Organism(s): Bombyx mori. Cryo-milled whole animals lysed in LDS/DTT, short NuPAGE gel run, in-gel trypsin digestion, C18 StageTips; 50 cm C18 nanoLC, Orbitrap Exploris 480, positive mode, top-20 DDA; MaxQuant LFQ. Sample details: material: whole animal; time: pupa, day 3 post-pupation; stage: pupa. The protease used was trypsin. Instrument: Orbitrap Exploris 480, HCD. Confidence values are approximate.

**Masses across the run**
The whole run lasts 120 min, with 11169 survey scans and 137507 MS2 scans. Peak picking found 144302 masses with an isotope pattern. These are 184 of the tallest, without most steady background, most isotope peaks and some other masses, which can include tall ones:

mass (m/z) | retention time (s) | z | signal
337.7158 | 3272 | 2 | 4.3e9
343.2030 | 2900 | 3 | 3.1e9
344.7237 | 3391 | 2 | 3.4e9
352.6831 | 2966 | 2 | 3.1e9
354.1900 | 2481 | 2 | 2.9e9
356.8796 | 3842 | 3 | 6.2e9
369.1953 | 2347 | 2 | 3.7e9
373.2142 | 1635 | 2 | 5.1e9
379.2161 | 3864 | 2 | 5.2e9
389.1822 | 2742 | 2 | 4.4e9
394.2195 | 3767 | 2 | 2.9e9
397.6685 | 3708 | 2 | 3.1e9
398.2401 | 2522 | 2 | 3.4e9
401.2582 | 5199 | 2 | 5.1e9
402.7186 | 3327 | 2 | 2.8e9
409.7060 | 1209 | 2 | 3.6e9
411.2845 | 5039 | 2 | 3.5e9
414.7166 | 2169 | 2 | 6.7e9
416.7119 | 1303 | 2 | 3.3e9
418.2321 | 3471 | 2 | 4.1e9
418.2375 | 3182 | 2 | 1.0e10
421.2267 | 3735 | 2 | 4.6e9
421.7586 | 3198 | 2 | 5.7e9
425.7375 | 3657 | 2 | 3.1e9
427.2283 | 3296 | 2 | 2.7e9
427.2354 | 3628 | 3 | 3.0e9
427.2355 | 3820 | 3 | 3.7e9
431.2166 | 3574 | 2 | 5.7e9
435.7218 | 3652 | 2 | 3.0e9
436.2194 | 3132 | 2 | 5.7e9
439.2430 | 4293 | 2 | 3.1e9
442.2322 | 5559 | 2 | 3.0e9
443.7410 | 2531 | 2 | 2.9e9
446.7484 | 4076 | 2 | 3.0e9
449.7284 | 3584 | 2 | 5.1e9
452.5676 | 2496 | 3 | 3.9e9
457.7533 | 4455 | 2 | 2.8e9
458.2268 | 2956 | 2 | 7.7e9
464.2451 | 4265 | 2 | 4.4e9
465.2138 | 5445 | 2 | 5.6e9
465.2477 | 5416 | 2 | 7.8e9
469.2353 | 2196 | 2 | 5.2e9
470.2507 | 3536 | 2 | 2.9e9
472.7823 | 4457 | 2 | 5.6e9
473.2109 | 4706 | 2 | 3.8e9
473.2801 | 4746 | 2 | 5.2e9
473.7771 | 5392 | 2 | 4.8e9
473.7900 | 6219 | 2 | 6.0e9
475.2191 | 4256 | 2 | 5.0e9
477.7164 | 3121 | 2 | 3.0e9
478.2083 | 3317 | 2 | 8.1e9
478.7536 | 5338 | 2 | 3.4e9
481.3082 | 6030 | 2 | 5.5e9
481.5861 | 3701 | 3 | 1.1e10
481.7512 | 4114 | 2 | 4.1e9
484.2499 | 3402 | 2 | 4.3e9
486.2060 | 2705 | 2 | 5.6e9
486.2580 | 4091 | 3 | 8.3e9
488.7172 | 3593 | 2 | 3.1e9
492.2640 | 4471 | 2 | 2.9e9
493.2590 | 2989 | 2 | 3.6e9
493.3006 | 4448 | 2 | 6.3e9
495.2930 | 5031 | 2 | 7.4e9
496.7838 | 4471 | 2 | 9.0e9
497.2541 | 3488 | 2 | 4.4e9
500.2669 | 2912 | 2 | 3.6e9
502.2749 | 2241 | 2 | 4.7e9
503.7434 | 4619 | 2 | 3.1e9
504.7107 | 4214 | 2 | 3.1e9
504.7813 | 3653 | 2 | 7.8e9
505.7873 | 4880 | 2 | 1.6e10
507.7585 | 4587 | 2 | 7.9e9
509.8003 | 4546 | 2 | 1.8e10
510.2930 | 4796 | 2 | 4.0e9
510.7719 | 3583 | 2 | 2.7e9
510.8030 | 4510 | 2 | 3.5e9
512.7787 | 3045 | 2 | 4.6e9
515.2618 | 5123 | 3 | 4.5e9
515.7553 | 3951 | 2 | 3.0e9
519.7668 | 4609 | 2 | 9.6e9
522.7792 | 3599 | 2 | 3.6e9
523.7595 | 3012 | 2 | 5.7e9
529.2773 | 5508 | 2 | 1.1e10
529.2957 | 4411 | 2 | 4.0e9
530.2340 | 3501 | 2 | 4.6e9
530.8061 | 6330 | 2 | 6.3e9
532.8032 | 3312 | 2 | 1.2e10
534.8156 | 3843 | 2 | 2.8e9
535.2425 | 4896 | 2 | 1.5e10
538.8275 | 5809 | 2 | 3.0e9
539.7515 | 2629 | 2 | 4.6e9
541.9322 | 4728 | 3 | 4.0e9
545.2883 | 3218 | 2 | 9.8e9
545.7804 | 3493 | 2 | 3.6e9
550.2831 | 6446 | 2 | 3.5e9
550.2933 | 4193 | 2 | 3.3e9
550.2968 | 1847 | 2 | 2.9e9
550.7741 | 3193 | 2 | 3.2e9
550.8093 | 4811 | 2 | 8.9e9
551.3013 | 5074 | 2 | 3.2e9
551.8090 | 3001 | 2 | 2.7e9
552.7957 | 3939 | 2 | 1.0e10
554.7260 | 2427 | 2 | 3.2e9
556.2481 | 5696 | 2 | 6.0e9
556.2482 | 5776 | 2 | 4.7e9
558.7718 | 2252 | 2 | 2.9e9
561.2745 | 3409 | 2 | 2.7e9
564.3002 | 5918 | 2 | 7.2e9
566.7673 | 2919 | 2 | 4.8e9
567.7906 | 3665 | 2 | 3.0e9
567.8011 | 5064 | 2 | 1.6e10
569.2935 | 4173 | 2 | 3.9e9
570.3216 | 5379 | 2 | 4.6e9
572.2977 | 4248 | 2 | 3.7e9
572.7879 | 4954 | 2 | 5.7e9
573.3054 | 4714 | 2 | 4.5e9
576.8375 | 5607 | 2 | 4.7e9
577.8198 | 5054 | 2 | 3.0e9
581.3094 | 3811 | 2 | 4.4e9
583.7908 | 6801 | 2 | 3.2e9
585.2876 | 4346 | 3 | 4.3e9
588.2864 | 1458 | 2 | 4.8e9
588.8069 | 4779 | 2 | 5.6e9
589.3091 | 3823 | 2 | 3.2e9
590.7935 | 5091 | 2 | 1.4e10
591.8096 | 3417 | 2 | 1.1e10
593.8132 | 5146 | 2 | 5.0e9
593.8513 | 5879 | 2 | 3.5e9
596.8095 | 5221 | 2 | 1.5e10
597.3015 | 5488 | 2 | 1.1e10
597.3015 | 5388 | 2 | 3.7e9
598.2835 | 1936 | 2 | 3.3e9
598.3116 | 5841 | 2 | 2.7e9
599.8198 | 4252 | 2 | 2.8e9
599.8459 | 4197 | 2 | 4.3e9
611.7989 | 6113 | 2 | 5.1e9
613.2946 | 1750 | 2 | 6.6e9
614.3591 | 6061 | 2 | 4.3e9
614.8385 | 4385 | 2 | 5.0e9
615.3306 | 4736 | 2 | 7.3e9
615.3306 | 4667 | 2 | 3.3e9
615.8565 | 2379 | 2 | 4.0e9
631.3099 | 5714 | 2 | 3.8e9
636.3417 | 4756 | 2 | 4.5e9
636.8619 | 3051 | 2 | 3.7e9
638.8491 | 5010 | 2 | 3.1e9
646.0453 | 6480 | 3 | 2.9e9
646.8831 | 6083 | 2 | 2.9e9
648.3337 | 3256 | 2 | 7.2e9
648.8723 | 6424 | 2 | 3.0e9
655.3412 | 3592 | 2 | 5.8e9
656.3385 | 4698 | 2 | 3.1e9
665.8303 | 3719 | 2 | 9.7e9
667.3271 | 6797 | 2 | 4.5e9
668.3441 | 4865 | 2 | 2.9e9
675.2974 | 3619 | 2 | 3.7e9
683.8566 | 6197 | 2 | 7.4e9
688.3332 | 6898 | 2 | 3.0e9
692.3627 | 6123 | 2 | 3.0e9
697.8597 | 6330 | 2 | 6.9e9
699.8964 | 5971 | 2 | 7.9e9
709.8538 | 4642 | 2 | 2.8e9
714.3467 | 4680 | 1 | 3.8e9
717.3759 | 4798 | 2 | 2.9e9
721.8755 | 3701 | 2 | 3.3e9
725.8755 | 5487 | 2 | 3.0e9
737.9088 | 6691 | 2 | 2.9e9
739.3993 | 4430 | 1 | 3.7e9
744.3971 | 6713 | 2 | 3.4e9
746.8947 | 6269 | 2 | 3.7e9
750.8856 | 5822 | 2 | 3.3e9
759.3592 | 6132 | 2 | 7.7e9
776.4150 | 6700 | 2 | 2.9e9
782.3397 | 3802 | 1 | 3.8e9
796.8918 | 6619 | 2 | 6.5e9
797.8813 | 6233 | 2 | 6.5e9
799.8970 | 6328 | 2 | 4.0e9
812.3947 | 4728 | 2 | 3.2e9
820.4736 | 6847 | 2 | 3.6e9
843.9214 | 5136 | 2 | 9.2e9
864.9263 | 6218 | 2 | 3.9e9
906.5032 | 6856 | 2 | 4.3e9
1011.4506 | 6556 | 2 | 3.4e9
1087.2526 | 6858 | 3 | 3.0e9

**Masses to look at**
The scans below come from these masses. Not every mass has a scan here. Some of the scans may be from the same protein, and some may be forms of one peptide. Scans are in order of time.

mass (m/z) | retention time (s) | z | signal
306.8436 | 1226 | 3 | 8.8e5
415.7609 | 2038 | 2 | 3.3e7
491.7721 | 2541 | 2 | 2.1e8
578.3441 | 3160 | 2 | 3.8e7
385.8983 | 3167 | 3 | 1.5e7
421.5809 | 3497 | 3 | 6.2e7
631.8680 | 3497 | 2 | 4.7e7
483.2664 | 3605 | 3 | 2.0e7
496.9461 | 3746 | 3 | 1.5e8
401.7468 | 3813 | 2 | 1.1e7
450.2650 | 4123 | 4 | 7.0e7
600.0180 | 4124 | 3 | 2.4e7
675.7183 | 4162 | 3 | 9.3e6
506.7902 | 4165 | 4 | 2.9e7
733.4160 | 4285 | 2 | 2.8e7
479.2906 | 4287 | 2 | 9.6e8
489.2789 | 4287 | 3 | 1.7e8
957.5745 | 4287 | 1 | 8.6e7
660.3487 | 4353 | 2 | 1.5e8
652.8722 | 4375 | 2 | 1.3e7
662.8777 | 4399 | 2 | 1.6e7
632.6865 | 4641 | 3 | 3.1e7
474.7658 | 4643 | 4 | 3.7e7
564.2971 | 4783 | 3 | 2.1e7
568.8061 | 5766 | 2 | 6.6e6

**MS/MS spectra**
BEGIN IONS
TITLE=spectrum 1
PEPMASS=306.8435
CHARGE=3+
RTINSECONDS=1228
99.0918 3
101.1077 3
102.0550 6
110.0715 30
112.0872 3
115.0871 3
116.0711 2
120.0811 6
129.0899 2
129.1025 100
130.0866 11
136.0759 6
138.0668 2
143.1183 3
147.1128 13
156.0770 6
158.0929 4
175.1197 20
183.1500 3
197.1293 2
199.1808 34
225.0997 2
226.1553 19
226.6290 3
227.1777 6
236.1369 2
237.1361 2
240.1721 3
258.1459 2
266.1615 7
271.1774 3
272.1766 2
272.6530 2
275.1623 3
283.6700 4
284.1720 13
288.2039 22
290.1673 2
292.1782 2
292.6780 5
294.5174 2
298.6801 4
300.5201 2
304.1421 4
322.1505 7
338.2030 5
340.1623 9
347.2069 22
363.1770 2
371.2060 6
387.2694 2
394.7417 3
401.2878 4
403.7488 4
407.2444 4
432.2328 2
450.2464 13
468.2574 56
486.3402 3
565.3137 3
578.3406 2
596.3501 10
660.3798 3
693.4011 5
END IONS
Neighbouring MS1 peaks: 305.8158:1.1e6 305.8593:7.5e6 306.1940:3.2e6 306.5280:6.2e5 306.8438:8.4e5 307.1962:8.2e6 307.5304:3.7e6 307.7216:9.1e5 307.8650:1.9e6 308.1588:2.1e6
What each peak is: y1 = 147.1128 | b2 = 237.1361 | b4 = 407.2444 | b5^2+ = 272.6530 | y1-18 = 129.1025 | y1-17 = 130.0866 | y2-18 = 258.1459 | Imm-K = 101.1077 | Imm-E = 102.0550 | Imm-H = 110.0715
Likeliest peptide: HVAVHVEK
Posterior probability: 45%
Alternatives: something else 55%
From: a variant or close relative of Putative cuticle protein (BmorCPG12, C0H6D9), if the peptide is right
Apparently also in the isolation window: ILPKPSHK/3 at m/z 307.20, with b2 = 227.1777 | y2 = 284.1720 | y3 = 371.2060 | y4 = 468.2574 | y5 = 596.3501 | y6 = 693.4011

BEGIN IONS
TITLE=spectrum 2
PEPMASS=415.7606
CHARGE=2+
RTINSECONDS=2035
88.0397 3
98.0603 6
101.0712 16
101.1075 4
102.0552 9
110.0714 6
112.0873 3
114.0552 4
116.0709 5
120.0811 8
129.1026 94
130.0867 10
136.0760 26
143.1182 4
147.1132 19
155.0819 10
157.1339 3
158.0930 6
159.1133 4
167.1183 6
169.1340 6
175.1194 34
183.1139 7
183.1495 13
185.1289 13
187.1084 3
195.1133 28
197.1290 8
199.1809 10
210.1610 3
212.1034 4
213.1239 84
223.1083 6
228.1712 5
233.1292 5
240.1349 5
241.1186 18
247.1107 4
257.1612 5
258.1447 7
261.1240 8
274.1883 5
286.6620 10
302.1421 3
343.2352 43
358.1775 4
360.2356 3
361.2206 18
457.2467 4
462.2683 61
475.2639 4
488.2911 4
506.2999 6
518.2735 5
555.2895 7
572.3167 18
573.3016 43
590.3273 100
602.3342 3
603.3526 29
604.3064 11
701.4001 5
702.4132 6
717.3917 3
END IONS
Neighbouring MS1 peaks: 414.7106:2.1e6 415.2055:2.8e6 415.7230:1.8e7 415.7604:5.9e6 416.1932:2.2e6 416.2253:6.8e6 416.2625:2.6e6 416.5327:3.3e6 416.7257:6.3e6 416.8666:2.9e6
What each peak is: y1 = 147.1132 | y3 = 343.2352 | y4 = 506.2999 | y5 = 603.3526 | b2 = 228.1712 | b4 = 488.2911 | y1-18 = 129.1026 | y1-17 = 130.0867 | b2-18 = 210.1610 | a1 = 101.1075 | Imm-Y = 136.0760
Likeliest peptide: KVPYPVK
Posterior probability: 99%
From: Putative cuticle protein (BmorCPG12, C0H6D9)

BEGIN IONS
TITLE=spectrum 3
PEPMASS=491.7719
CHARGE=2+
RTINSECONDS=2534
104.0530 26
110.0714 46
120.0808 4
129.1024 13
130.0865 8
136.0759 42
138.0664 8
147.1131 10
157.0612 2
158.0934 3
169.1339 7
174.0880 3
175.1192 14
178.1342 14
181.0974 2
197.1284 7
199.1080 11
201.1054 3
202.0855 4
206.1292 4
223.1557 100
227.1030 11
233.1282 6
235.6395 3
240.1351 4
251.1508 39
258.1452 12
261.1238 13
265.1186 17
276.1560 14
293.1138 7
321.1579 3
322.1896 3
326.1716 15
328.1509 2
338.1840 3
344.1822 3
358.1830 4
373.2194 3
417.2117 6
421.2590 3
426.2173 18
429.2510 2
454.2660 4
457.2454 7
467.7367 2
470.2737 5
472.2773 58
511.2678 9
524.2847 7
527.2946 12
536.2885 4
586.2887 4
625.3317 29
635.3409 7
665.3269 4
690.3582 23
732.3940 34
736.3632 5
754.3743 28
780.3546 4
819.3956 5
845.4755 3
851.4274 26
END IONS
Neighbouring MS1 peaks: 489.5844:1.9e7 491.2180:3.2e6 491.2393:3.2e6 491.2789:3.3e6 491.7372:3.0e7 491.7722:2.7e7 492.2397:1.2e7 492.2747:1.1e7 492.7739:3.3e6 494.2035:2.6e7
What each peak is: y1 = 147.1131 | y2 = 276.1560 | y4 = 472.2773 | y5 = 635.3409 | y6 = 732.3940 | y7 = 845.4755 | b2 = 251.1508 | b4 = 511.2678 | y1-18 = 129.1024 | y1-17 = 130.0865 | y2-18 = 258.1452 | y4-18 = 454.2660 | a2 = 223.1557 | PV-28 internal = 169.1339 | PV internal = 197.1284 | PY-28 internal = 233.1282 | PY internal = 261.1238 | PVE internal = 326.1716 | PYPV internal = 457.2454 | PYPVE internal = 586.2887 | Imm-H = 110.0714 | Imm-Y = 136.0759
Likeliest peptide: HIPYPVEK
Posterior probability: 99%
From: Putative cuticle protein (BmorCPG12, C0H6D9)

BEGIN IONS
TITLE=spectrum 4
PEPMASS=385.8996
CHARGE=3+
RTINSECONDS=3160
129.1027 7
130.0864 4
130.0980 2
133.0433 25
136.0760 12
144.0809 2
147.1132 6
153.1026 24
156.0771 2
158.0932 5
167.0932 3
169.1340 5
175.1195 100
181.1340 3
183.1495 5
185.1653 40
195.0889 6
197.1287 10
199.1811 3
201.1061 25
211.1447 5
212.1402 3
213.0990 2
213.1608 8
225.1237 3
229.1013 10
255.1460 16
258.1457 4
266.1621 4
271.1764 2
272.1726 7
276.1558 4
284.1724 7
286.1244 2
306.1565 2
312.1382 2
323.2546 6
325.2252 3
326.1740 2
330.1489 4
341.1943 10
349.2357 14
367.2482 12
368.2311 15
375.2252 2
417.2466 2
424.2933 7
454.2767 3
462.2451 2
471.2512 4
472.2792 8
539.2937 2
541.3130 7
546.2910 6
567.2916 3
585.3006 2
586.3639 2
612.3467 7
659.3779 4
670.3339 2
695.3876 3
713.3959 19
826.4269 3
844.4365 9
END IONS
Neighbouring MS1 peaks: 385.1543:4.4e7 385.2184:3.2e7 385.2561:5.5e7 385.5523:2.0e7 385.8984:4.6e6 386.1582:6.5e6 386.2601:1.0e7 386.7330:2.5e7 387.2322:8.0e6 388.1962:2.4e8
What each peak is: y1 = 147.1132 | y2 = 276.1558 | y3 = 375.2252 | y4 = 472.2792 | b3 = 325.2252 | b4 = 424.2933 | y1-18 = 129.1027 | y1-17 = 130.0864 | y2-18 = 258.1457 | b2-17 = 211.1447 | Imm-Y = 136.0760
Likeliest peptide: KVPVPYPVEK
Posterior probability: 90%
From: Putative cuticle protein (BmorCPG12, C0H6D9)

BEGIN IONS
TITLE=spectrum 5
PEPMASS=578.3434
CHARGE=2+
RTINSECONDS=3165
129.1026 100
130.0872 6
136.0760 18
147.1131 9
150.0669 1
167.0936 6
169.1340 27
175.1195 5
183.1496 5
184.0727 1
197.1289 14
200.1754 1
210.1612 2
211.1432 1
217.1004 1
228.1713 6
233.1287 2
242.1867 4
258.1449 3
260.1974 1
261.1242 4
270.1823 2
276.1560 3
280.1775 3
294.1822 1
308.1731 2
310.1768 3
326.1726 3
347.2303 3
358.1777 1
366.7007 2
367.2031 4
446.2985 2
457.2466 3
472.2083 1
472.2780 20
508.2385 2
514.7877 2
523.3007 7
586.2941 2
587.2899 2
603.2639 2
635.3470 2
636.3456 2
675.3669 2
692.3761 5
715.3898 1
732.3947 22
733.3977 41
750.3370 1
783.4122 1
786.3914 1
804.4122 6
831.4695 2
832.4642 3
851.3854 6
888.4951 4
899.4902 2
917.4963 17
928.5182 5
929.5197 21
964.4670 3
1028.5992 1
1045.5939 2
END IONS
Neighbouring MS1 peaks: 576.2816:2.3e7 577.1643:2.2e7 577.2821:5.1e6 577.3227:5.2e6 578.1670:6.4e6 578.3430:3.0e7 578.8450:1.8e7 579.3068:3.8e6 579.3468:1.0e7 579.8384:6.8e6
The same neutral mass as scan 4, in a different charge state and at about the same time. The peaks in common include scan 4's y1, y2 and y4.
What each peak is: y1 = 147.1131 | y2 = 276.1560 | y4 = 472.2780 | y5 = 635.3470 | y6 = 732.3947 | y6^2+ = 366.7007 | y7 = 831.4695 | y8 = 928.5182 | b2 = 228.1713 | y1-18 = 129.1026 | y1-17 = 130.0872 | y2-18 = 258.1449 | b2-18 = 210.1612 | b2-17 = 211.1432 | a2 = 200.1754 | PVP internal = 294.1822 | PVE internal = 326.1726 | PYP internal = 358.1777 | PVPY internal = 457.2466 | Imm-Y = 136.0760
Likeliest peptide: KVPVPYPVEK
Posterior probability: 99%
From: Putative cuticle protein (BmorCPG12, C0H6D9)

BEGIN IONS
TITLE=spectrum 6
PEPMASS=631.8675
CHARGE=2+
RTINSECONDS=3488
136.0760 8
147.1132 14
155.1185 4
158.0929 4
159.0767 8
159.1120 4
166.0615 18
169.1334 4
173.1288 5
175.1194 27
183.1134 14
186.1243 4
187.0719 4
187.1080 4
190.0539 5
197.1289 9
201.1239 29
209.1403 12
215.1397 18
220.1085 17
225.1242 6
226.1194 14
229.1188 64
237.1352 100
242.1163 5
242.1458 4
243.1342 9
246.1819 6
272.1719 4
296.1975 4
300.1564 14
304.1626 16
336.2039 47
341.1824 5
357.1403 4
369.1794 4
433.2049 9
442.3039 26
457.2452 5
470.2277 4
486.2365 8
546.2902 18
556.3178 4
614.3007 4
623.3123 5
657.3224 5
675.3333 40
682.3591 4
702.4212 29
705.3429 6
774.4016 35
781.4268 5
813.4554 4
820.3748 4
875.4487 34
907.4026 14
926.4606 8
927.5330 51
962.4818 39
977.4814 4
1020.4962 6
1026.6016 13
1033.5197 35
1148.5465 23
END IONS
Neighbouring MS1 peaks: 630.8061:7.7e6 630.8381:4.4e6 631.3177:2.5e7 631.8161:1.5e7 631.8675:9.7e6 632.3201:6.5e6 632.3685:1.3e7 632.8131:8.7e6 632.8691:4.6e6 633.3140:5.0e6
What each peak is: y1 = 147.1132 | y2 = 246.1819 | y4 = 442.3039 | y6 = 702.4212 | y8 = 927.5330 | y9 = 1026.6016 | b2 = 237.1352 | b3 = 336.2039 | y7-17 = 813.4554 | a2 = 209.1403 | PVV internal = 296.1975 | PYPV internal = 457.2452 | PQPY internal = 486.2365 | PYPVV internal = 556.3178 | PQPYPV internal = 682.3591 | Imm-Y = 136.0760
Likeliest peptide: VHVPQPYPVVK
Posterior probability: 99%
From: Putative cuticle protein (BmorCPG12, C0H6D9)
Apparently also in the isolation window: LDASTVEIEER/2 at m/z 631.32, with y1 = 175.1194 | b2 = 229.1188 | b3 = 300.1564 | y2 = 304.1626 | y3 = 433.2049 | y4 = 546.2902 | y5 = 675.3333 | y6 = 774.4016 | y7 = 875.4487 | y8 = 962.4818 | y9 = 1033.5197 | y10 = 1148.5465

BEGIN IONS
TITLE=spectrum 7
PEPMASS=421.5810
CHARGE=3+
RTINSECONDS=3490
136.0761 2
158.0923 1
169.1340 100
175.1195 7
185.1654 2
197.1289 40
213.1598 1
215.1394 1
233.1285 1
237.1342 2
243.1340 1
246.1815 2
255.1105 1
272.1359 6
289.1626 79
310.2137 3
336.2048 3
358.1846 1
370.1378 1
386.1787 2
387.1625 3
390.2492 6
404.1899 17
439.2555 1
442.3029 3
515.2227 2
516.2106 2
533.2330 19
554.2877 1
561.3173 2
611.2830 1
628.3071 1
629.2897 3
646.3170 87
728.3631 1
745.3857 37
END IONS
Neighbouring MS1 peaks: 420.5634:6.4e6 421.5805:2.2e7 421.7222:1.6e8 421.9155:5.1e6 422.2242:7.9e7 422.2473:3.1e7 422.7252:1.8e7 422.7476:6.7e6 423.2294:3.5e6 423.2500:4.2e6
Same neutral mass as scan 6, in a different charge state and at about the same time. The peaks in common include scan 6's b2, b3, y2 and y4.
What each peak is: y2 = 246.1815 | y4 = 442.3029 | b2 = 237.1342 | b3 = 336.2048 | b5 = 561.3173 | Imm-Y = 136.0761
Likeliest peptide: VHVPQPYPVVK
Posterior probability: 90%
From: Putative cuticle protein (BmorCPG12, C0H6D9)

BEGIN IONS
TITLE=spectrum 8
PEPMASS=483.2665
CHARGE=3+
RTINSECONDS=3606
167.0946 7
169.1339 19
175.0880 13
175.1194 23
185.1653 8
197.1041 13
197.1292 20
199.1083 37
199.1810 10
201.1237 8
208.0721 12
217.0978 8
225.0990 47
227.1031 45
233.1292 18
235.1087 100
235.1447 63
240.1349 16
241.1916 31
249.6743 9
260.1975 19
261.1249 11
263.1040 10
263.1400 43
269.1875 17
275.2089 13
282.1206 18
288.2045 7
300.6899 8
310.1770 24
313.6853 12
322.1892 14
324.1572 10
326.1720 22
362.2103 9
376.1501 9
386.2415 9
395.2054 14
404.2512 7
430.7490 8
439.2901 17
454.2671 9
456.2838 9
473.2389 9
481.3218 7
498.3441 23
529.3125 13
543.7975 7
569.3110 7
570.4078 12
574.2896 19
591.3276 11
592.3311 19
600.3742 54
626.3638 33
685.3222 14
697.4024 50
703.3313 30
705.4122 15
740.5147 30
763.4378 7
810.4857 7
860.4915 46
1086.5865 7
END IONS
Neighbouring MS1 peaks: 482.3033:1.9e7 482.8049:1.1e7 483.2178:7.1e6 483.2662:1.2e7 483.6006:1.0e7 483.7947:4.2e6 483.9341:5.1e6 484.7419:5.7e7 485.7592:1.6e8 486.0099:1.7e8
What each peak is: y2 = 275.2089 | y3 = 404.2512 | y5 = 600.3742 | y5^2+ = 300.6899 | y6 = 763.4378 | y7 = 860.4915 | y7^2+ = 430.7490 | y9 = 1086.5865 | y9^2+ = 543.7975 | b2 = 263.1400 | b3 = 362.2103 | y3-18 = 386.2415 | a2 = 235.1447 | PEP internal = 324.1572 | VPE internal = 326.1720 | PVEK internal = 454.2671
Likeliest peptide: VYVPEPYPVEKK
Posterior probability: 99%
From: Putative cuticle protein (BmorCPG12, C0H6D9)

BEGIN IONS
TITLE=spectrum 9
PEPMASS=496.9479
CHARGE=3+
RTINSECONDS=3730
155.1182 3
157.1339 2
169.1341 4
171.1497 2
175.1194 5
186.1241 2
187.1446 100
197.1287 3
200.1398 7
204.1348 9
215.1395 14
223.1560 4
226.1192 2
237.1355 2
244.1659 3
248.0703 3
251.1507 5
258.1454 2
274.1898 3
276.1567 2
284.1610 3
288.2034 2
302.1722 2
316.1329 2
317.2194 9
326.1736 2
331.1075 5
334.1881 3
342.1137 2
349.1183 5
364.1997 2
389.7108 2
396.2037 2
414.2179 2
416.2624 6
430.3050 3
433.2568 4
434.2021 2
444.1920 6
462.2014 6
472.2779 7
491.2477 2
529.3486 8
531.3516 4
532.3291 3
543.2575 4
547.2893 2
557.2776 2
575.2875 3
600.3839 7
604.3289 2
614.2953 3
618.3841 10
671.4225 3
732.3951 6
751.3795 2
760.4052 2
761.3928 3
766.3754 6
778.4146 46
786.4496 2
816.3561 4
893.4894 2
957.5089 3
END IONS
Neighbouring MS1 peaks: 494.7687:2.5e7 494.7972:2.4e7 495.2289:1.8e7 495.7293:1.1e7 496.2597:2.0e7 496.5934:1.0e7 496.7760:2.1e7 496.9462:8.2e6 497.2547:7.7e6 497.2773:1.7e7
What each peak is: y2 = 276.1567 | y4 = 472.2779 | y6 = 732.3951 | y8 = 957.5089 | b2 = 197.1287 | b4 = 433.2568 | b5 = 532.3291 | y2-18 = 258.1454 | a2 = 169.1341
Likeliest peptide: VPVHVPQPYPVEK
Posterior probability: 90%
From: Putative cuticle protein (BmorCPG12, C0H6D9)
Apparently also in the isolation window: HIYEASDAALQLR/3 at m/z 496.26, with y1 = 175.1194 | b2 = 251.1507 | y2 = 288.2034 | b3 = 414.2179 | y3 = 416.2624 | y4 = 529.3486 | b4 = 543.2575 | y5 = 600.3839 | b5 = 614.2953 | y6 = 671.4225 | y7 = 786.4496 | b7 = 816.3561

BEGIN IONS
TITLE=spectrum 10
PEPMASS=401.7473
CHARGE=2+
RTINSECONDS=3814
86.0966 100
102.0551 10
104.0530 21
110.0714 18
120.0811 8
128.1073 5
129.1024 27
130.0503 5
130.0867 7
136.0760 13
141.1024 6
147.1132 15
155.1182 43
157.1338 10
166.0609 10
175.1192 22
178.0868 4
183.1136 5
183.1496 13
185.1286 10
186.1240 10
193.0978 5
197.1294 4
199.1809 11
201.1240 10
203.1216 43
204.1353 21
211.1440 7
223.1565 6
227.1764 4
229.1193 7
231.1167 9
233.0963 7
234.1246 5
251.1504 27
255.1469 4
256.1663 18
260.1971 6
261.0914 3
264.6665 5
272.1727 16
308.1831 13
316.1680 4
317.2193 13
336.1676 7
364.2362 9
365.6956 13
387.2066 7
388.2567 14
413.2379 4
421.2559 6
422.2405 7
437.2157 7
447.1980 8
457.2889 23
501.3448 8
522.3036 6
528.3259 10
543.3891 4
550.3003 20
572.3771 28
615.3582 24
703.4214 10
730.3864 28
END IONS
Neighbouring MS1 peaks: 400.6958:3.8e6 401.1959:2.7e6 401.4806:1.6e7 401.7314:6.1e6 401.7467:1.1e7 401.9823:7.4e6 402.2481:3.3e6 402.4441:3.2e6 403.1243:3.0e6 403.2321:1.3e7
What each peak is: y1 = 147.1132 | y2 = 204.1353 | y3 = 317.2193 | y4 = 388.2567 | y5 = 501.3448 | y6 = 572.3771 | y7 = 703.4214 | b2 = 231.1167 | y1-18 = 129.1024 | y1-17 = 130.0867 | y2-18 = 186.1240 | a2 = 203.1216 | AIA internal = 256.1663 | MAI internal = 316.1680 | MAIA internal = 387.2066 | Imm-L/I = 86.0966 | Imm-M = 104.0530
Likeliest peptide: VMAIALGK
Posterior probability: 99%
From: Ribosome assembly factor mrt4 (A0A8R2LV19)
Apparently also in the isolation window: IHLGEPLLDSAGKPR/4 at m/z 401.48, with y1 = 175.1192 | b2 = 251.1504 | y2 = 272.1727 | b3 = 364.2362 | b4 = 421.2559 | y4 = 457.2889 | y5 = 528.3259 | b5 = 550.3003 | y6 = 615.3582 | y7 = 730.3864

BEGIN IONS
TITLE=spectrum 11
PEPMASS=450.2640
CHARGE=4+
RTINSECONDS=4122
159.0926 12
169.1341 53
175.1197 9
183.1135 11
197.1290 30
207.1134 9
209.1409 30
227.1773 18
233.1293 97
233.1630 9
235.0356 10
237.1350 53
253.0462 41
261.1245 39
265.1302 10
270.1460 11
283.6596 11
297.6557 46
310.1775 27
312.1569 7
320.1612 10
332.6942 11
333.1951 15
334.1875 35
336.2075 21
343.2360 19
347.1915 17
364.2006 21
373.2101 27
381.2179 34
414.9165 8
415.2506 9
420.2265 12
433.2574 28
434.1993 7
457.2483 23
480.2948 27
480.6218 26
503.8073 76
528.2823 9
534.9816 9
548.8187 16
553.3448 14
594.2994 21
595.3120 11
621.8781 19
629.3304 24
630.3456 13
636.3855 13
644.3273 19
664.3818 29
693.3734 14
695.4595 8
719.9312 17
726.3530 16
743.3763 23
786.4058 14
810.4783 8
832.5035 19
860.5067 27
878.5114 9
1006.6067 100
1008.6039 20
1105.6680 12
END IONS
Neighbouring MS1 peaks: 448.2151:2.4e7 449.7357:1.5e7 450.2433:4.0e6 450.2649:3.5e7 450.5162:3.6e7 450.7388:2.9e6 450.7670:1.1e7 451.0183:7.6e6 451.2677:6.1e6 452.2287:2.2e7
What each peak is: y3 = 343.2360 | y6 = 695.4595 | y7 = 810.4783 | y9 = 1006.6067 | y9^2+ = 503.8073 | y9^3+ = 336.2075 | y10 = 1105.6680 | y10^2+ = 553.3448 | y11^2+ = 621.8781 | y11^3+ = 414.9165 | y13^2+ = 719.9312 | y13^3+ = 480.2948 | b2 = 197.1290 | b4 = 457.2483 | b6 = 693.3734 | b6^2+ = 347.1915 | b11^2+ = 630.3456 | a2 = 169.1341 | PVD internal = 312.1569 | PVH internal = 334.1875 | PVHV internal = 433.2574 | PVDRPV internal = 664.3818 | y11^3+ isotope = 415.2506
Likeliest peptide: VPYPVHVPVDRPVPVK
Posterior probability: 99%
From: Putative cuticle protein (BmorCPG12, C0H6D9)

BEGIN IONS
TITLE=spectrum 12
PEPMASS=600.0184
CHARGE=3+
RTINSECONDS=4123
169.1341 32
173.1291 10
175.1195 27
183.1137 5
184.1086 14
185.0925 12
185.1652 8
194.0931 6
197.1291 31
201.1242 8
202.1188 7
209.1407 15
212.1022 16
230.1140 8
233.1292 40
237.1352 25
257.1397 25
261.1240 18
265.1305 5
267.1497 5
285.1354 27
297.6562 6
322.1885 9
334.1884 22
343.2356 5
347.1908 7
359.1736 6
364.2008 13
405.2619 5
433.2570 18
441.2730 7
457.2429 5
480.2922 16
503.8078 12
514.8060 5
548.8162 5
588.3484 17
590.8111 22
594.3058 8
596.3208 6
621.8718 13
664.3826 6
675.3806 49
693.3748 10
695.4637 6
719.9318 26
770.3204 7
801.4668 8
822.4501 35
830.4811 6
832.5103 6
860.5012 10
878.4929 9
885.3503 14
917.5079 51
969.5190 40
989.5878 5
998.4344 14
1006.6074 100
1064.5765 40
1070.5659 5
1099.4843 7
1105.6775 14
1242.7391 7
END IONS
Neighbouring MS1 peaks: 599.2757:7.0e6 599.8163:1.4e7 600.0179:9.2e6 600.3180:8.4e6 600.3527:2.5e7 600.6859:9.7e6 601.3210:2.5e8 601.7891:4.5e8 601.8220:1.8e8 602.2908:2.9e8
The same neutral mass as scan 11, in a different charge state and at about the same time. Recurring here: scan 11's y3, y6, y9, y9^2+, y10, y11^2+, y13^2+ and y13^3+.
What each peak is: y3 = 343.2356 | y6 = 695.4637 | y9 = 1006.6074 | y9^2+ = 503.8078 | y10 = 1105.6775 | y11 = 1242.7391 | y11^2+ = 621.8718 | y13^2+ = 719.9318 | y13^3+ = 480.2922 | y14^2+ = 801.4668 | b2 = 197.1291 | b4 = 457.2429 | b6 = 693.3748 | b6^2+ = 347.1908 | y9-17 = 989.5878 | a2 = 169.1341 | PVH internal = 334.1884 | PVHV internal = 433.2570 | PYPVH internal = 594.3058 | PVDRPV internal = 664.3826
Likeliest peptide: VPYPVHVPVDRPVPVK
Posterior probability: 99%
From: Putative cuticle protein (BmorCPG12, C0H6D9)

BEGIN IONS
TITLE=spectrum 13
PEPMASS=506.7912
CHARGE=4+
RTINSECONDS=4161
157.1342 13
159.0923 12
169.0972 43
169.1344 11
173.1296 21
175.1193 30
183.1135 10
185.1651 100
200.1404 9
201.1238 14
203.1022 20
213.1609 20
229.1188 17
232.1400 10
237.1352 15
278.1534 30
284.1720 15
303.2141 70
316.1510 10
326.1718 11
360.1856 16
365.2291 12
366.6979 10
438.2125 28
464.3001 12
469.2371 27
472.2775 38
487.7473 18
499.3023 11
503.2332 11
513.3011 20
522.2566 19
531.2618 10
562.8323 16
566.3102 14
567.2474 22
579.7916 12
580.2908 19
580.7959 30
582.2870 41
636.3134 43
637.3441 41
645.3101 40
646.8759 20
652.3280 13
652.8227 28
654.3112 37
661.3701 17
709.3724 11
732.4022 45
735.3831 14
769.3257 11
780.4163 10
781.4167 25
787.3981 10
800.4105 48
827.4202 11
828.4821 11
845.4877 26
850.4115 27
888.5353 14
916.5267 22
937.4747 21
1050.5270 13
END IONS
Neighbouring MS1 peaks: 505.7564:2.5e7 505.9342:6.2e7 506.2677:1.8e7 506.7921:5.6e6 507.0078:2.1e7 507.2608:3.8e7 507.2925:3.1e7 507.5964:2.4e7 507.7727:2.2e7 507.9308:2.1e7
What each peak is: y4 = 472.2775 | y6 = 732.4022 | y6^2+ = 366.6979 | b3 = 365.2291 | b4 = 464.3001 | b8 = 888.5353 | b9^2+ = 513.3011 | b10^2+ = 562.8323 | b12^2+ = 646.8759
Likeliest peptide: KVHVPVEVHVPAPYPVEK
Posterior probability: 75%
Alternatives: something else 25%
From: Putative cuticle protein (BmorCPG12, C0H6D9), if the peptide is right

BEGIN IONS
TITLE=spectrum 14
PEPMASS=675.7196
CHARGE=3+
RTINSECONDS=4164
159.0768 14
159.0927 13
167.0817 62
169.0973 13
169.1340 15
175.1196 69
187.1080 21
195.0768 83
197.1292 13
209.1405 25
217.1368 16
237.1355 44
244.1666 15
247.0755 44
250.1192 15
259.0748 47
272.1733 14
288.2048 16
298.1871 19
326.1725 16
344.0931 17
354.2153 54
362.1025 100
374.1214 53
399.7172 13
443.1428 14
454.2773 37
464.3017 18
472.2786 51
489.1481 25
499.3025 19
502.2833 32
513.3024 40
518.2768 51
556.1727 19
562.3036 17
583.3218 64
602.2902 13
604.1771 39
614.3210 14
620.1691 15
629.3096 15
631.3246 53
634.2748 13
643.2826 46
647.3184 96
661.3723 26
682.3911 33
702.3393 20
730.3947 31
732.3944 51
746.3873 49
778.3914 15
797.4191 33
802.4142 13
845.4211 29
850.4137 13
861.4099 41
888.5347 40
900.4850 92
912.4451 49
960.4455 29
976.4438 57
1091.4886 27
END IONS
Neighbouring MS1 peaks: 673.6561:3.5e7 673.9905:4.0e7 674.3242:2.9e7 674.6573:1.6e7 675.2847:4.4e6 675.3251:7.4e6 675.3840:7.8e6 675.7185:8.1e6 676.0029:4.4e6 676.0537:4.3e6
What each peak is: y4 = 472.2786 | y6 = 732.3944 | y8 = 900.4850 | b4 = 464.3017 | b8 = 888.5347 | b9^2+ = 513.3024 | b5-18^2+ = 272.1733
Likeliest peptide: KVHVPVEVHVPAPYPVEK isolated at M+1
Posterior probability: 75%
Alternatives: something else 25%
From: Putative cuticle protein (BmorCPG12, C0H6D9), if the peptide is right

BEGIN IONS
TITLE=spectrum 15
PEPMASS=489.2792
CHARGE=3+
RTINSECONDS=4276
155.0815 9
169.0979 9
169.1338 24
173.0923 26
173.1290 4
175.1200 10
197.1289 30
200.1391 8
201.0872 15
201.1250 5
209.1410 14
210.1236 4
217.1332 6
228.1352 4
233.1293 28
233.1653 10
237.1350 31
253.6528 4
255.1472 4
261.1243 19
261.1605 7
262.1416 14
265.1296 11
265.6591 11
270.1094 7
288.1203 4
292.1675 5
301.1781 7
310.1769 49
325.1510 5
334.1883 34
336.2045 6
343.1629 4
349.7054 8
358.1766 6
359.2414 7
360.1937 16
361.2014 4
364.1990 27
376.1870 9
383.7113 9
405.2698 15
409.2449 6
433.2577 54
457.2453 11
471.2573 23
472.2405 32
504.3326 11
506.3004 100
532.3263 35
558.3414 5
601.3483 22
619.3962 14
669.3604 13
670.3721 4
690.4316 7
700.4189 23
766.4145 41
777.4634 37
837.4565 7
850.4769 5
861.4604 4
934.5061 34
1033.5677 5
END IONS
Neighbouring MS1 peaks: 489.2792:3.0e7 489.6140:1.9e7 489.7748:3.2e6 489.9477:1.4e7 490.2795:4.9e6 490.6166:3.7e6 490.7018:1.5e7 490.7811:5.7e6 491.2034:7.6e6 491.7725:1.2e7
What each peak is: y2 = 310.1769 | y3 = 409.2449 | y4 = 506.3004 | y4^2+ = 253.6528 | y5 = 669.3604 | y6 = 766.4145 | y6^2+ = 383.7113 | y7 = 837.4565 | y8 = 934.5061 | y9 = 1033.5677 | b2 = 197.1289 | b4 = 433.2577 | b4^2+ = 217.1332 | b5 = 532.3263 | b7 = 700.4189 | y2-18 = 292.1675 | a2 = 169.1338 | a5 = 504.3326 | PA internal = 169.0979 | VH-28 internal = 209.1410 | PY-28 internal = 233.1293 | VH internal = 237.1350 | PY internal = 261.1243 | PVH internal = 334.1883 | VHV internal = 336.2045 | PYP internal = 358.1766 | YPV internal = 360.1937 | PYPV internal = 457.2453 | PVHVPA internal = 601.3483
Likeliest peptide: VPVHVPAPYPVYK
Posterior probability: 99%
From: Putative cuticle protein (BmorCPG12, C0H6D9)

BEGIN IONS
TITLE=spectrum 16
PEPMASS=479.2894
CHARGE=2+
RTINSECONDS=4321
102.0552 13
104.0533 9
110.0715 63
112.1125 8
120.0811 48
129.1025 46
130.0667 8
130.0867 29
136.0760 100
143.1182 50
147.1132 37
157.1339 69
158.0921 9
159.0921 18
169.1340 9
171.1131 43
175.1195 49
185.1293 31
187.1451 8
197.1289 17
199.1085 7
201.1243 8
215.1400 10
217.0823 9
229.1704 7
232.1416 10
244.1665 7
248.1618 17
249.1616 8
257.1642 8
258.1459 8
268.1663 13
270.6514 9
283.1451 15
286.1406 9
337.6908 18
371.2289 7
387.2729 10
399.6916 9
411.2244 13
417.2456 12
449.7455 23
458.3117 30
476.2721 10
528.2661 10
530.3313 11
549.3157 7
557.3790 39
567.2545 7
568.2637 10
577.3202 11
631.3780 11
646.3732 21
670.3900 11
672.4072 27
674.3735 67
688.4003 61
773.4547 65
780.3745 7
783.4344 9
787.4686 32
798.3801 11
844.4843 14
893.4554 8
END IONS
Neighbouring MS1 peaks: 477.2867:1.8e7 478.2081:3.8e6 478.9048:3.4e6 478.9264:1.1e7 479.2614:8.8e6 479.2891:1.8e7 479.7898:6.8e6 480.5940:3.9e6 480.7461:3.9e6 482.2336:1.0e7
What each peak is: y1 = 147.1132 | y4 = 476.2721 | y5 = 577.3202 | y6 = 674.3735 | y6^2+ = 337.6908 | y8 = 844.4843 | b2 = 171.1131 | y1-18 = 129.1025 | y1-17 = 130.0867 | y2-18 = 258.1459 | y3-18 = 371.2289 | a2 = 143.1182 | GLP internal = 268.1663 | PTS internal = 286.1406 | PTSLE internal = 528.2661 | Imm-E = 102.0552
Likeliest peptide: LGLPTSLEK
Posterior probability: 90%
From: Ribosome assembly factor mrt4 (A0A8R2LV19)
Apparently also in the isolation window: GLVGTIIER/2 at m/z 479.29, with y1 = 175.1195 | y3 = 417.2456 | y4 = 530.3313 | y5 = 631.3780 | y6 = 688.4003 | y7 = 787.4686

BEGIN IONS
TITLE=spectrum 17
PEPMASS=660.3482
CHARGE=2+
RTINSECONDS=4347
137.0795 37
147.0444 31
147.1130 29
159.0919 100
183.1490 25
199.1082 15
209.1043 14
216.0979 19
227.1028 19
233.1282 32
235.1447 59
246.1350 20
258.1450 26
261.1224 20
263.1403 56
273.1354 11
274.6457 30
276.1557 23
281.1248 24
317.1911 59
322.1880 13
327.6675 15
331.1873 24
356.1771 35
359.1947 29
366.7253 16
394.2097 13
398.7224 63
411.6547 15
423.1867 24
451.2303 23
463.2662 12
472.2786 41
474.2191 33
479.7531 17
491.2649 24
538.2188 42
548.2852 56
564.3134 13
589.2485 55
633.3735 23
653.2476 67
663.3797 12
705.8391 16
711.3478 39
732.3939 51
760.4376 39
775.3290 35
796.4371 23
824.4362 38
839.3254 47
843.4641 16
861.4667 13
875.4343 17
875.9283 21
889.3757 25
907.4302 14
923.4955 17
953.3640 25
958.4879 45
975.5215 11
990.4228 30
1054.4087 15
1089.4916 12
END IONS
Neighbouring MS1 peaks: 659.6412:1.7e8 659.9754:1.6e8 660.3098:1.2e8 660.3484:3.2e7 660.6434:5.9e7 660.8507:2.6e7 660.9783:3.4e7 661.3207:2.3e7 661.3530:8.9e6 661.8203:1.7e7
Compared with scan 8, this peptide measures about 128.10 Da lighter. The peaks in common include that scan's b2. Shifted by that mass: that scan's y2 to 147.1130 (y1 here), y3 to 276.1557 (y2 here), y5 to 472.2786 (y4 here), y7 to 732.3939 (y6 here), y9 to 958.4879 (y8 here).
What each peak is: y1 = 147.1130 | y2 = 276.1557 | y4 = 472.2786 | y6 = 732.3939 | y8 = 958.4879 | y8^2+ = 479.7531 | b2 = 263.1403 | y2-18 = 258.1450 | a2 = 235.1447
Likeliest peptide: VYVPEPYPVEK
Posterior probability: 90%
From: Putative cuticle protein (BmorCPG12, C0H6D9)

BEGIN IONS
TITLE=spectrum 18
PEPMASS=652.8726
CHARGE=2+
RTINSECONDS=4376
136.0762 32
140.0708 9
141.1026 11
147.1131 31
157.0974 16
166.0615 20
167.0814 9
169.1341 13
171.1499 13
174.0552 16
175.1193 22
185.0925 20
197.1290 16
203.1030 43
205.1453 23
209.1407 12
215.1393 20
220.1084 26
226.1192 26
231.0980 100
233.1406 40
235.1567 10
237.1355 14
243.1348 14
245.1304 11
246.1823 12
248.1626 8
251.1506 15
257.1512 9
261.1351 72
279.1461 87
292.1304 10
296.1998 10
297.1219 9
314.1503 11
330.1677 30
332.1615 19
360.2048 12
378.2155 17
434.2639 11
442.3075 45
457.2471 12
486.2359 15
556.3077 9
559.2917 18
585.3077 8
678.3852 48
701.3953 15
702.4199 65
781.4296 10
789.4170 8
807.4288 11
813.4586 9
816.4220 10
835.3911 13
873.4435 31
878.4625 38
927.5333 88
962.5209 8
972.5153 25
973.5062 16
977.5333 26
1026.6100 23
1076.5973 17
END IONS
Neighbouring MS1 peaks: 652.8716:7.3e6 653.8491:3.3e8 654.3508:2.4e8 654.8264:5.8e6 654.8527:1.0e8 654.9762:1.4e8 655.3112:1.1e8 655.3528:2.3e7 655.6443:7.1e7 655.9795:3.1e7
Compared with scan 7, the neutral mass is about 42.01 Da heavier. Recurring here: scan 7's y2 and y4. Shifted by that mass: that scan's b2 to 279.1461, b3 to 378.2155.
What each peak is: y1 = 147.1131 | y2 = 246.1823 | y4 = 442.3075 | y6 = 702.4199 | y8 = 927.5333 | y9 = 1026.6100 | b2 = 279.1461 | b3 = 378.2155 | y7-17 = 813.4586 | b2-18 = 261.1351 | b3-18 = 360.2048 | a2 = 251.1506 | PVV internal = 296.1998 | PYPV internal = 457.2471 | PQPY internal = 486.2359 | Imm-Y = 136.0762
Likeliest peptide: (ac)-VHVPQPYPVVK
Posterior probability: 85%
Alternatives: something else 15%
From: Putative cuticle protein (BmorCPG12, C0H6D9)

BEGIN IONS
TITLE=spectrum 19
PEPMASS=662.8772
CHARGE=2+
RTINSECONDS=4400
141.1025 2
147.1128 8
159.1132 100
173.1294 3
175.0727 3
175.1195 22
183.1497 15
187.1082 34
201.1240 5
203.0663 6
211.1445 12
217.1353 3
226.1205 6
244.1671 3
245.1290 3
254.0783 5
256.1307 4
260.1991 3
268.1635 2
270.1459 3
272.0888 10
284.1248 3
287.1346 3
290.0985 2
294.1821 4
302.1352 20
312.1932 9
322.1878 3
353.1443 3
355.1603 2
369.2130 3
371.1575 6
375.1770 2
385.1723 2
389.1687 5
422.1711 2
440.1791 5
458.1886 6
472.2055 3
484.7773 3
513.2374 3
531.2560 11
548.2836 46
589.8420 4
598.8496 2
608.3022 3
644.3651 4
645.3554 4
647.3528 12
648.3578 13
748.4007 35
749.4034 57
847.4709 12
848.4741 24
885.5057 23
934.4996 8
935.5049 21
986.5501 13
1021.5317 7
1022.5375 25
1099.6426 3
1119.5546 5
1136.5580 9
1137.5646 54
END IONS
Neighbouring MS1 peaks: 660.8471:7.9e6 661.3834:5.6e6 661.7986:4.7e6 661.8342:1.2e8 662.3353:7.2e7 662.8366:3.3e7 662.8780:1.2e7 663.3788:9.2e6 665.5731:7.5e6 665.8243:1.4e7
What each peak is: y1 = 147.1128 | y2 = 260.1991 | y8 = 885.5057 | y9 = 986.5501 | y10 = 1099.6426 | y11^2+ = 598.8496 | b3 = 226.1205 | y9-18^2+ = 484.7773 | y11-18^2+ = 589.8420
Likeliest peptide: GAPLTPEQASILK
Posterior probability: 90%
From: Ribosome assembly factor mrt4 (A0A8R2LV19)

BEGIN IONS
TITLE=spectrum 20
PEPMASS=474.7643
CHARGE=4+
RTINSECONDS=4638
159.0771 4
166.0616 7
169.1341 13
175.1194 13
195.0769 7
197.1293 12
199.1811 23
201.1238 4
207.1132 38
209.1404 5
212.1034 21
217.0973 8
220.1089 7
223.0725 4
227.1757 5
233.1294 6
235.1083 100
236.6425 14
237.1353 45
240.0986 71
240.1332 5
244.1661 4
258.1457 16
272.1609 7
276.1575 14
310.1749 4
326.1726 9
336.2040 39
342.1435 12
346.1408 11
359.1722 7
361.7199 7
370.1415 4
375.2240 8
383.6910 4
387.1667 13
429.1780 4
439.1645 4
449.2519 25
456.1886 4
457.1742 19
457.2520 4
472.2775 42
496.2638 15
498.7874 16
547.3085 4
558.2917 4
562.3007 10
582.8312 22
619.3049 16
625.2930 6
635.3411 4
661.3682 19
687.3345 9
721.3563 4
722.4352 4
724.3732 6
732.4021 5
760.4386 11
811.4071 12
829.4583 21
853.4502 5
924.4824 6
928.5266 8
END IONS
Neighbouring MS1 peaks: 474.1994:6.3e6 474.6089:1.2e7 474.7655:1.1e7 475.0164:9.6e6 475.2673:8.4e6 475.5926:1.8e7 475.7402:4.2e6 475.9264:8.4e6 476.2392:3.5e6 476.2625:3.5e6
What each peak is: y2 = 276.1575 | y3 = 375.2240 | y4 = 472.2775 | y4^2+ = 236.6425 | y5 = 635.3411 | b2 = 237.1353 | b3 = 336.2040 | b6 = 661.3682 | b7 = 760.4386 | b8^2+ = 449.2519 | b9^2+ = 498.7874 | b10^2+ = 547.3085 | b11^2+ = 582.8312 | y2-18 = 258.1457 | a2 = 209.1404 | PVE internal = 326.1726 | PVEVH internal = 562.3007
Likeliest peptide: VHVPVEVHVPAPYPVEK
Posterior probability: 99%
From: Putative cuticle protein (BmorCPG12, C0H6D9)

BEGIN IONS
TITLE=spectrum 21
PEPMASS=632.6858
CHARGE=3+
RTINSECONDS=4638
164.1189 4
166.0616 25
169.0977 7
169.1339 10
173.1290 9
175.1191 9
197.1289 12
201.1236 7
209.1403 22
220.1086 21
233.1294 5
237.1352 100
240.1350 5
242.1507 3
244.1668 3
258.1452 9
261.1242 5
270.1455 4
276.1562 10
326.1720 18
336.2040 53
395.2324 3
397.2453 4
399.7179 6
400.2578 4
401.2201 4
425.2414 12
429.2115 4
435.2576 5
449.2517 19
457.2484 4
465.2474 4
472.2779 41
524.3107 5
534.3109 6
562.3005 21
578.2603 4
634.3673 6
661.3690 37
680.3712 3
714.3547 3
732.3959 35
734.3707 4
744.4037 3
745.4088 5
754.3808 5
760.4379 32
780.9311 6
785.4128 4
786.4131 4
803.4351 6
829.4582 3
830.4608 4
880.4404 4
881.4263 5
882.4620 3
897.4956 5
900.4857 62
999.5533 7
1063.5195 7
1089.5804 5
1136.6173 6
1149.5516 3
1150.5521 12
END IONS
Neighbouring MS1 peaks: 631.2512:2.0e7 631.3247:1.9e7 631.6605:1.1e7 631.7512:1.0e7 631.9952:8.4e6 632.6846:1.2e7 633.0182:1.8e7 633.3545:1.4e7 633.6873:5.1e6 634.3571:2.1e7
Same neutral mass as scan 20, at another charge and at about the same time. Recurring here: scan 20's b2, b3, b6, b7, b8^2+, y2 and y4.
What each peak is: y2 = 276.1562 | y4 = 472.2779 | y6 = 732.3959 | y7 = 803.4351 | y8 = 900.4857 | y9 = 999.5533 | y10 = 1136.6173 | y14^2+ = 780.9311 | y15^2+ = 830.4608 | b2 = 237.1352 | b3 = 336.2040 | b6 = 661.3690 | b7 = 760.4379 | b8 = 897.4956 | b8^2+ = 449.2517 | y2-18 = 258.1452 | y7-17 = 786.4131 | a2 = 209.1403 | PA internal = 169.0977 | VP-28 internal = 169.1339 | VP internal = 197.1289 | PY-28 internal = 233.1294 | PY internal = 261.1242 | PVE internal = 326.1720 | VPVE internal = 425.2414 | PAPY internal = 429.2115 | PYPV internal = 457.2484 | VEVH internal = 465.2474 | PVEVH internal = 562.3005
Likeliest peptide: VHVPVEVHVPAPYPVEK
Posterior probability: 98%
From: Putative cuticle protein (BmorCPG12, C0H6D9)

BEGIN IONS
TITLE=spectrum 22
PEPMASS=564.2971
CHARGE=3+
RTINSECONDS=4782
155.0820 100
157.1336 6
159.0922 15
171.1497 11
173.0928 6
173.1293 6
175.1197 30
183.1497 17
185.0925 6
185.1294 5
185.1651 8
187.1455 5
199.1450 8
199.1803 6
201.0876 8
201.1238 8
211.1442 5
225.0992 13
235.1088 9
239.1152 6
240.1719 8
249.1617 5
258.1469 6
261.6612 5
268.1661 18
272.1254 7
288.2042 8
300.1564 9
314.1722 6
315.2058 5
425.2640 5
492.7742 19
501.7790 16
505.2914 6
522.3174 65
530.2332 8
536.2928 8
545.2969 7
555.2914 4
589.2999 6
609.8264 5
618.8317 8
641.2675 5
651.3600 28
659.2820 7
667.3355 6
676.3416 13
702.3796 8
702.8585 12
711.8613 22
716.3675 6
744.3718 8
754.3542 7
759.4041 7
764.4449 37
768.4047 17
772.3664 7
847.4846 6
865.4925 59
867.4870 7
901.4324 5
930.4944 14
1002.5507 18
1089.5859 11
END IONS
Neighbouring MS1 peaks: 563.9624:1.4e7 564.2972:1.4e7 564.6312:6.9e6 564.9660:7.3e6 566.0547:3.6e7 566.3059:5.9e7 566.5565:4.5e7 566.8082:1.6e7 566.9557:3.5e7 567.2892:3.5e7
What each peak is: y1 = 175.1197 | y2 = 288.2042 | y3 = 425.2640 | y4 = 522.3174 | y4^2+ = 261.6612 | y5 = 651.3600 | y6 = 764.4449 | y7 = 865.4925 | y8 = 1002.5507 | y8^2+ = 501.7790 | y9 = 1089.5859 | y9^2+ = 545.2969 | y10^2+ = 618.8317 | y11^2+ = 676.3416 | y12^2+ = 711.8613 | y13^2+ = 768.4047 | b2 = 155.0820 | b3 = 268.1661 | y4-17 = 505.2914 | y7-18 = 847.4846 | y8-18^2+ = 492.7742 | y9-18^2+ = 536.2928 | y10-18^2+ = 609.8264 | y11-18^2+ = 667.3355 | y12-18^2+ = 702.8585 | y13-18^2+ = 759.4041 | a3 = 240.1719 | LA-28 internal = 157.1336 | PL-28 internal = 183.1497 | LA internal = 185.1294 | PL internal = 211.1442 | SH internal = 225.0992 | FS internal = 235.1088 | HT internal = 239.1152 | LAD internal = 300.1564
Likeliest peptide: GPLADFSHTIEPHLR isolated at M+1
Posterior probability: 99%
From: Ribosome assembly factor mrt4 (A0A8R2LV19)

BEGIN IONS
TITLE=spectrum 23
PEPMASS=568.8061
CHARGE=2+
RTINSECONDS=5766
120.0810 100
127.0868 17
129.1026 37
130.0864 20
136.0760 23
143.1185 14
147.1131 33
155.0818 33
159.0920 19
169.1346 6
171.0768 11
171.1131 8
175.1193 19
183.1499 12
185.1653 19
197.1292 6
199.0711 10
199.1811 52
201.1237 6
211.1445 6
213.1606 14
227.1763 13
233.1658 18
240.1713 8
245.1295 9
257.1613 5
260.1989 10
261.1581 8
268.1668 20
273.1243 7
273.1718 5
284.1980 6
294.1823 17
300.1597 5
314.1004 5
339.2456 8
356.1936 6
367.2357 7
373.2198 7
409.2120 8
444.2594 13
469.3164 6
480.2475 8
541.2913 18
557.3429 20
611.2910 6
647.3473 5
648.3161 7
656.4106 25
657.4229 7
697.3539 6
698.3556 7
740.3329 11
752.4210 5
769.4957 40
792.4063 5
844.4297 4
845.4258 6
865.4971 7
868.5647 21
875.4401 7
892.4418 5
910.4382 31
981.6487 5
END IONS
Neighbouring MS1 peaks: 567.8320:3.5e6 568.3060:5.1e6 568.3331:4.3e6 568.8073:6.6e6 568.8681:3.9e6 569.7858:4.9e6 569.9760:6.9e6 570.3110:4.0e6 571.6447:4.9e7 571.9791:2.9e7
What each peak is: y1 = 147.1131 | y2 = 294.1823 | y3 = 409.2120 | y4 = 480.2475 | y5 = 611.2910 | y6 = 740.3329 | y8 = 910.4382 | b2 = 227.1763 | b3 = 284.1980 | y1-18 = 129.1026 | y1-17 = 130.0864 | a2 = 199.1811 | Imm-F = 120.0810
Likeliest peptide: LIGIEMADFK
Posterior probability: 99%
From: Ribosome assembly factor mrt4 (A0A8R2LV19)
Apparently also in the isolation window: GPIVLVLAPTR/2 at m/z 568.36, with b2 = 155.0818 | y1 = 175.1193 | b3 = 268.1668 | b4 = 367.2357 | y3 = 373.2198 | y4 = 444.2594 | y5 = 557.3429 | y6 = 656.4106 | y7 = 769.4957 | y8 = 868.5647 | y9 = 981.6487

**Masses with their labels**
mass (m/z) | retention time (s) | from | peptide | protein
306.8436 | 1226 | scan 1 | HVAVHVEK (only a guess) | a variant or close relative of BmorCPG12, if the peptide is right
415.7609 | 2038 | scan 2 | KVPYPVK | BmorCPG12
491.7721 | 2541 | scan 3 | HIPYPVEK | BmorCPG12
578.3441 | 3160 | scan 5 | KVPVPYPVEK | BmorCPG12
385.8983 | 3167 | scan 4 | KVPVPYPVEK | BmorCPG12
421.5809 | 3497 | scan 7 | VHVPQPYPVVK | BmorCPG12
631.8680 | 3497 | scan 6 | VHVPQPYPVVK | BmorCPG12
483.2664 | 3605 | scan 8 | VYVPEPYPVEKK | BmorCPG12
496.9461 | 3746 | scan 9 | VPVHVPQPYPVEK | BmorCPG12
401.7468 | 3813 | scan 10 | VMAIALGK | Ribosome assembly factor mrt4 (A0A8R2LV19)
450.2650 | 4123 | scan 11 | VPYPVHVPVDRPVPVK | BmorCPG12
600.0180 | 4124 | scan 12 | VPYPVHVPVDRPVPVK | BmorCPG12
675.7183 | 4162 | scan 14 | KVHVPVEVHVPAPYPVEK isolated at M+1 (uncertain) | BmorCPG12, if the peptide is right
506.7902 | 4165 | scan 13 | KVHVPVEVHVPAPYPVEK (uncertain) | BmorCPG12, if the peptide is right
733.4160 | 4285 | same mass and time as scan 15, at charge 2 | VPVHVPAPYPVYK | BmorCPG12
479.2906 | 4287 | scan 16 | LGLPTSLEK | Ribosome assembly factor mrt4 (A0A8R2LV19)
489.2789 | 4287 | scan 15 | VPVHVPAPYPVYK | BmorCPG12
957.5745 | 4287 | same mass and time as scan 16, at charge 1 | LGLPTSLEK | Ribosome assembly factor mrt4 (A0A8R2LV19)
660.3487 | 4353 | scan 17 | VYVPEPYPVEK | BmorCPG12
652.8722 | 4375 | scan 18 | (ac)-VHVPQPYPVVK | BmorCPG12
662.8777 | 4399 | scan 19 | GAPLTPEQASILK | Ribosome assembly factor mrt4 (A0A8R2LV19)
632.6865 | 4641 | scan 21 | VHVPVEVHVPAPYPVEK | BmorCPG12
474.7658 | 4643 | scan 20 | VHVPVEVHVPAPYPVEK | BmorCPG12
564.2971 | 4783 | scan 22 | GPLADFSHTIEPHLR isolated at M+1 | Ribosome assembly factor mrt4 (A0A8R2LV19)
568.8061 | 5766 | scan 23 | LIGIEMADFK | Ribosome assembly factor mrt4 (A0A8R2LV19)

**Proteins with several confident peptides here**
- Scans 2, 3, 4, 5, 6, 7, 8, 9, 11, 12, 15, 17, 18, 20 and 21: 10 peptides of Putative cuticle protein (BmorCPG12, C0H6D9). These scans cover residues 87-104, 112-122, 134-146 and 148-212 of its 354 residues. Scans 1, 13 and 14 may belong here too.
- Scans 10, 16, 19, 22 and 23: 5 peptides of Ribosome assembly factor mrt4 (A0A8R2LV19). These scans cover residues 72-79, 140-154, 156-164 and 179-201 of its 245 residues.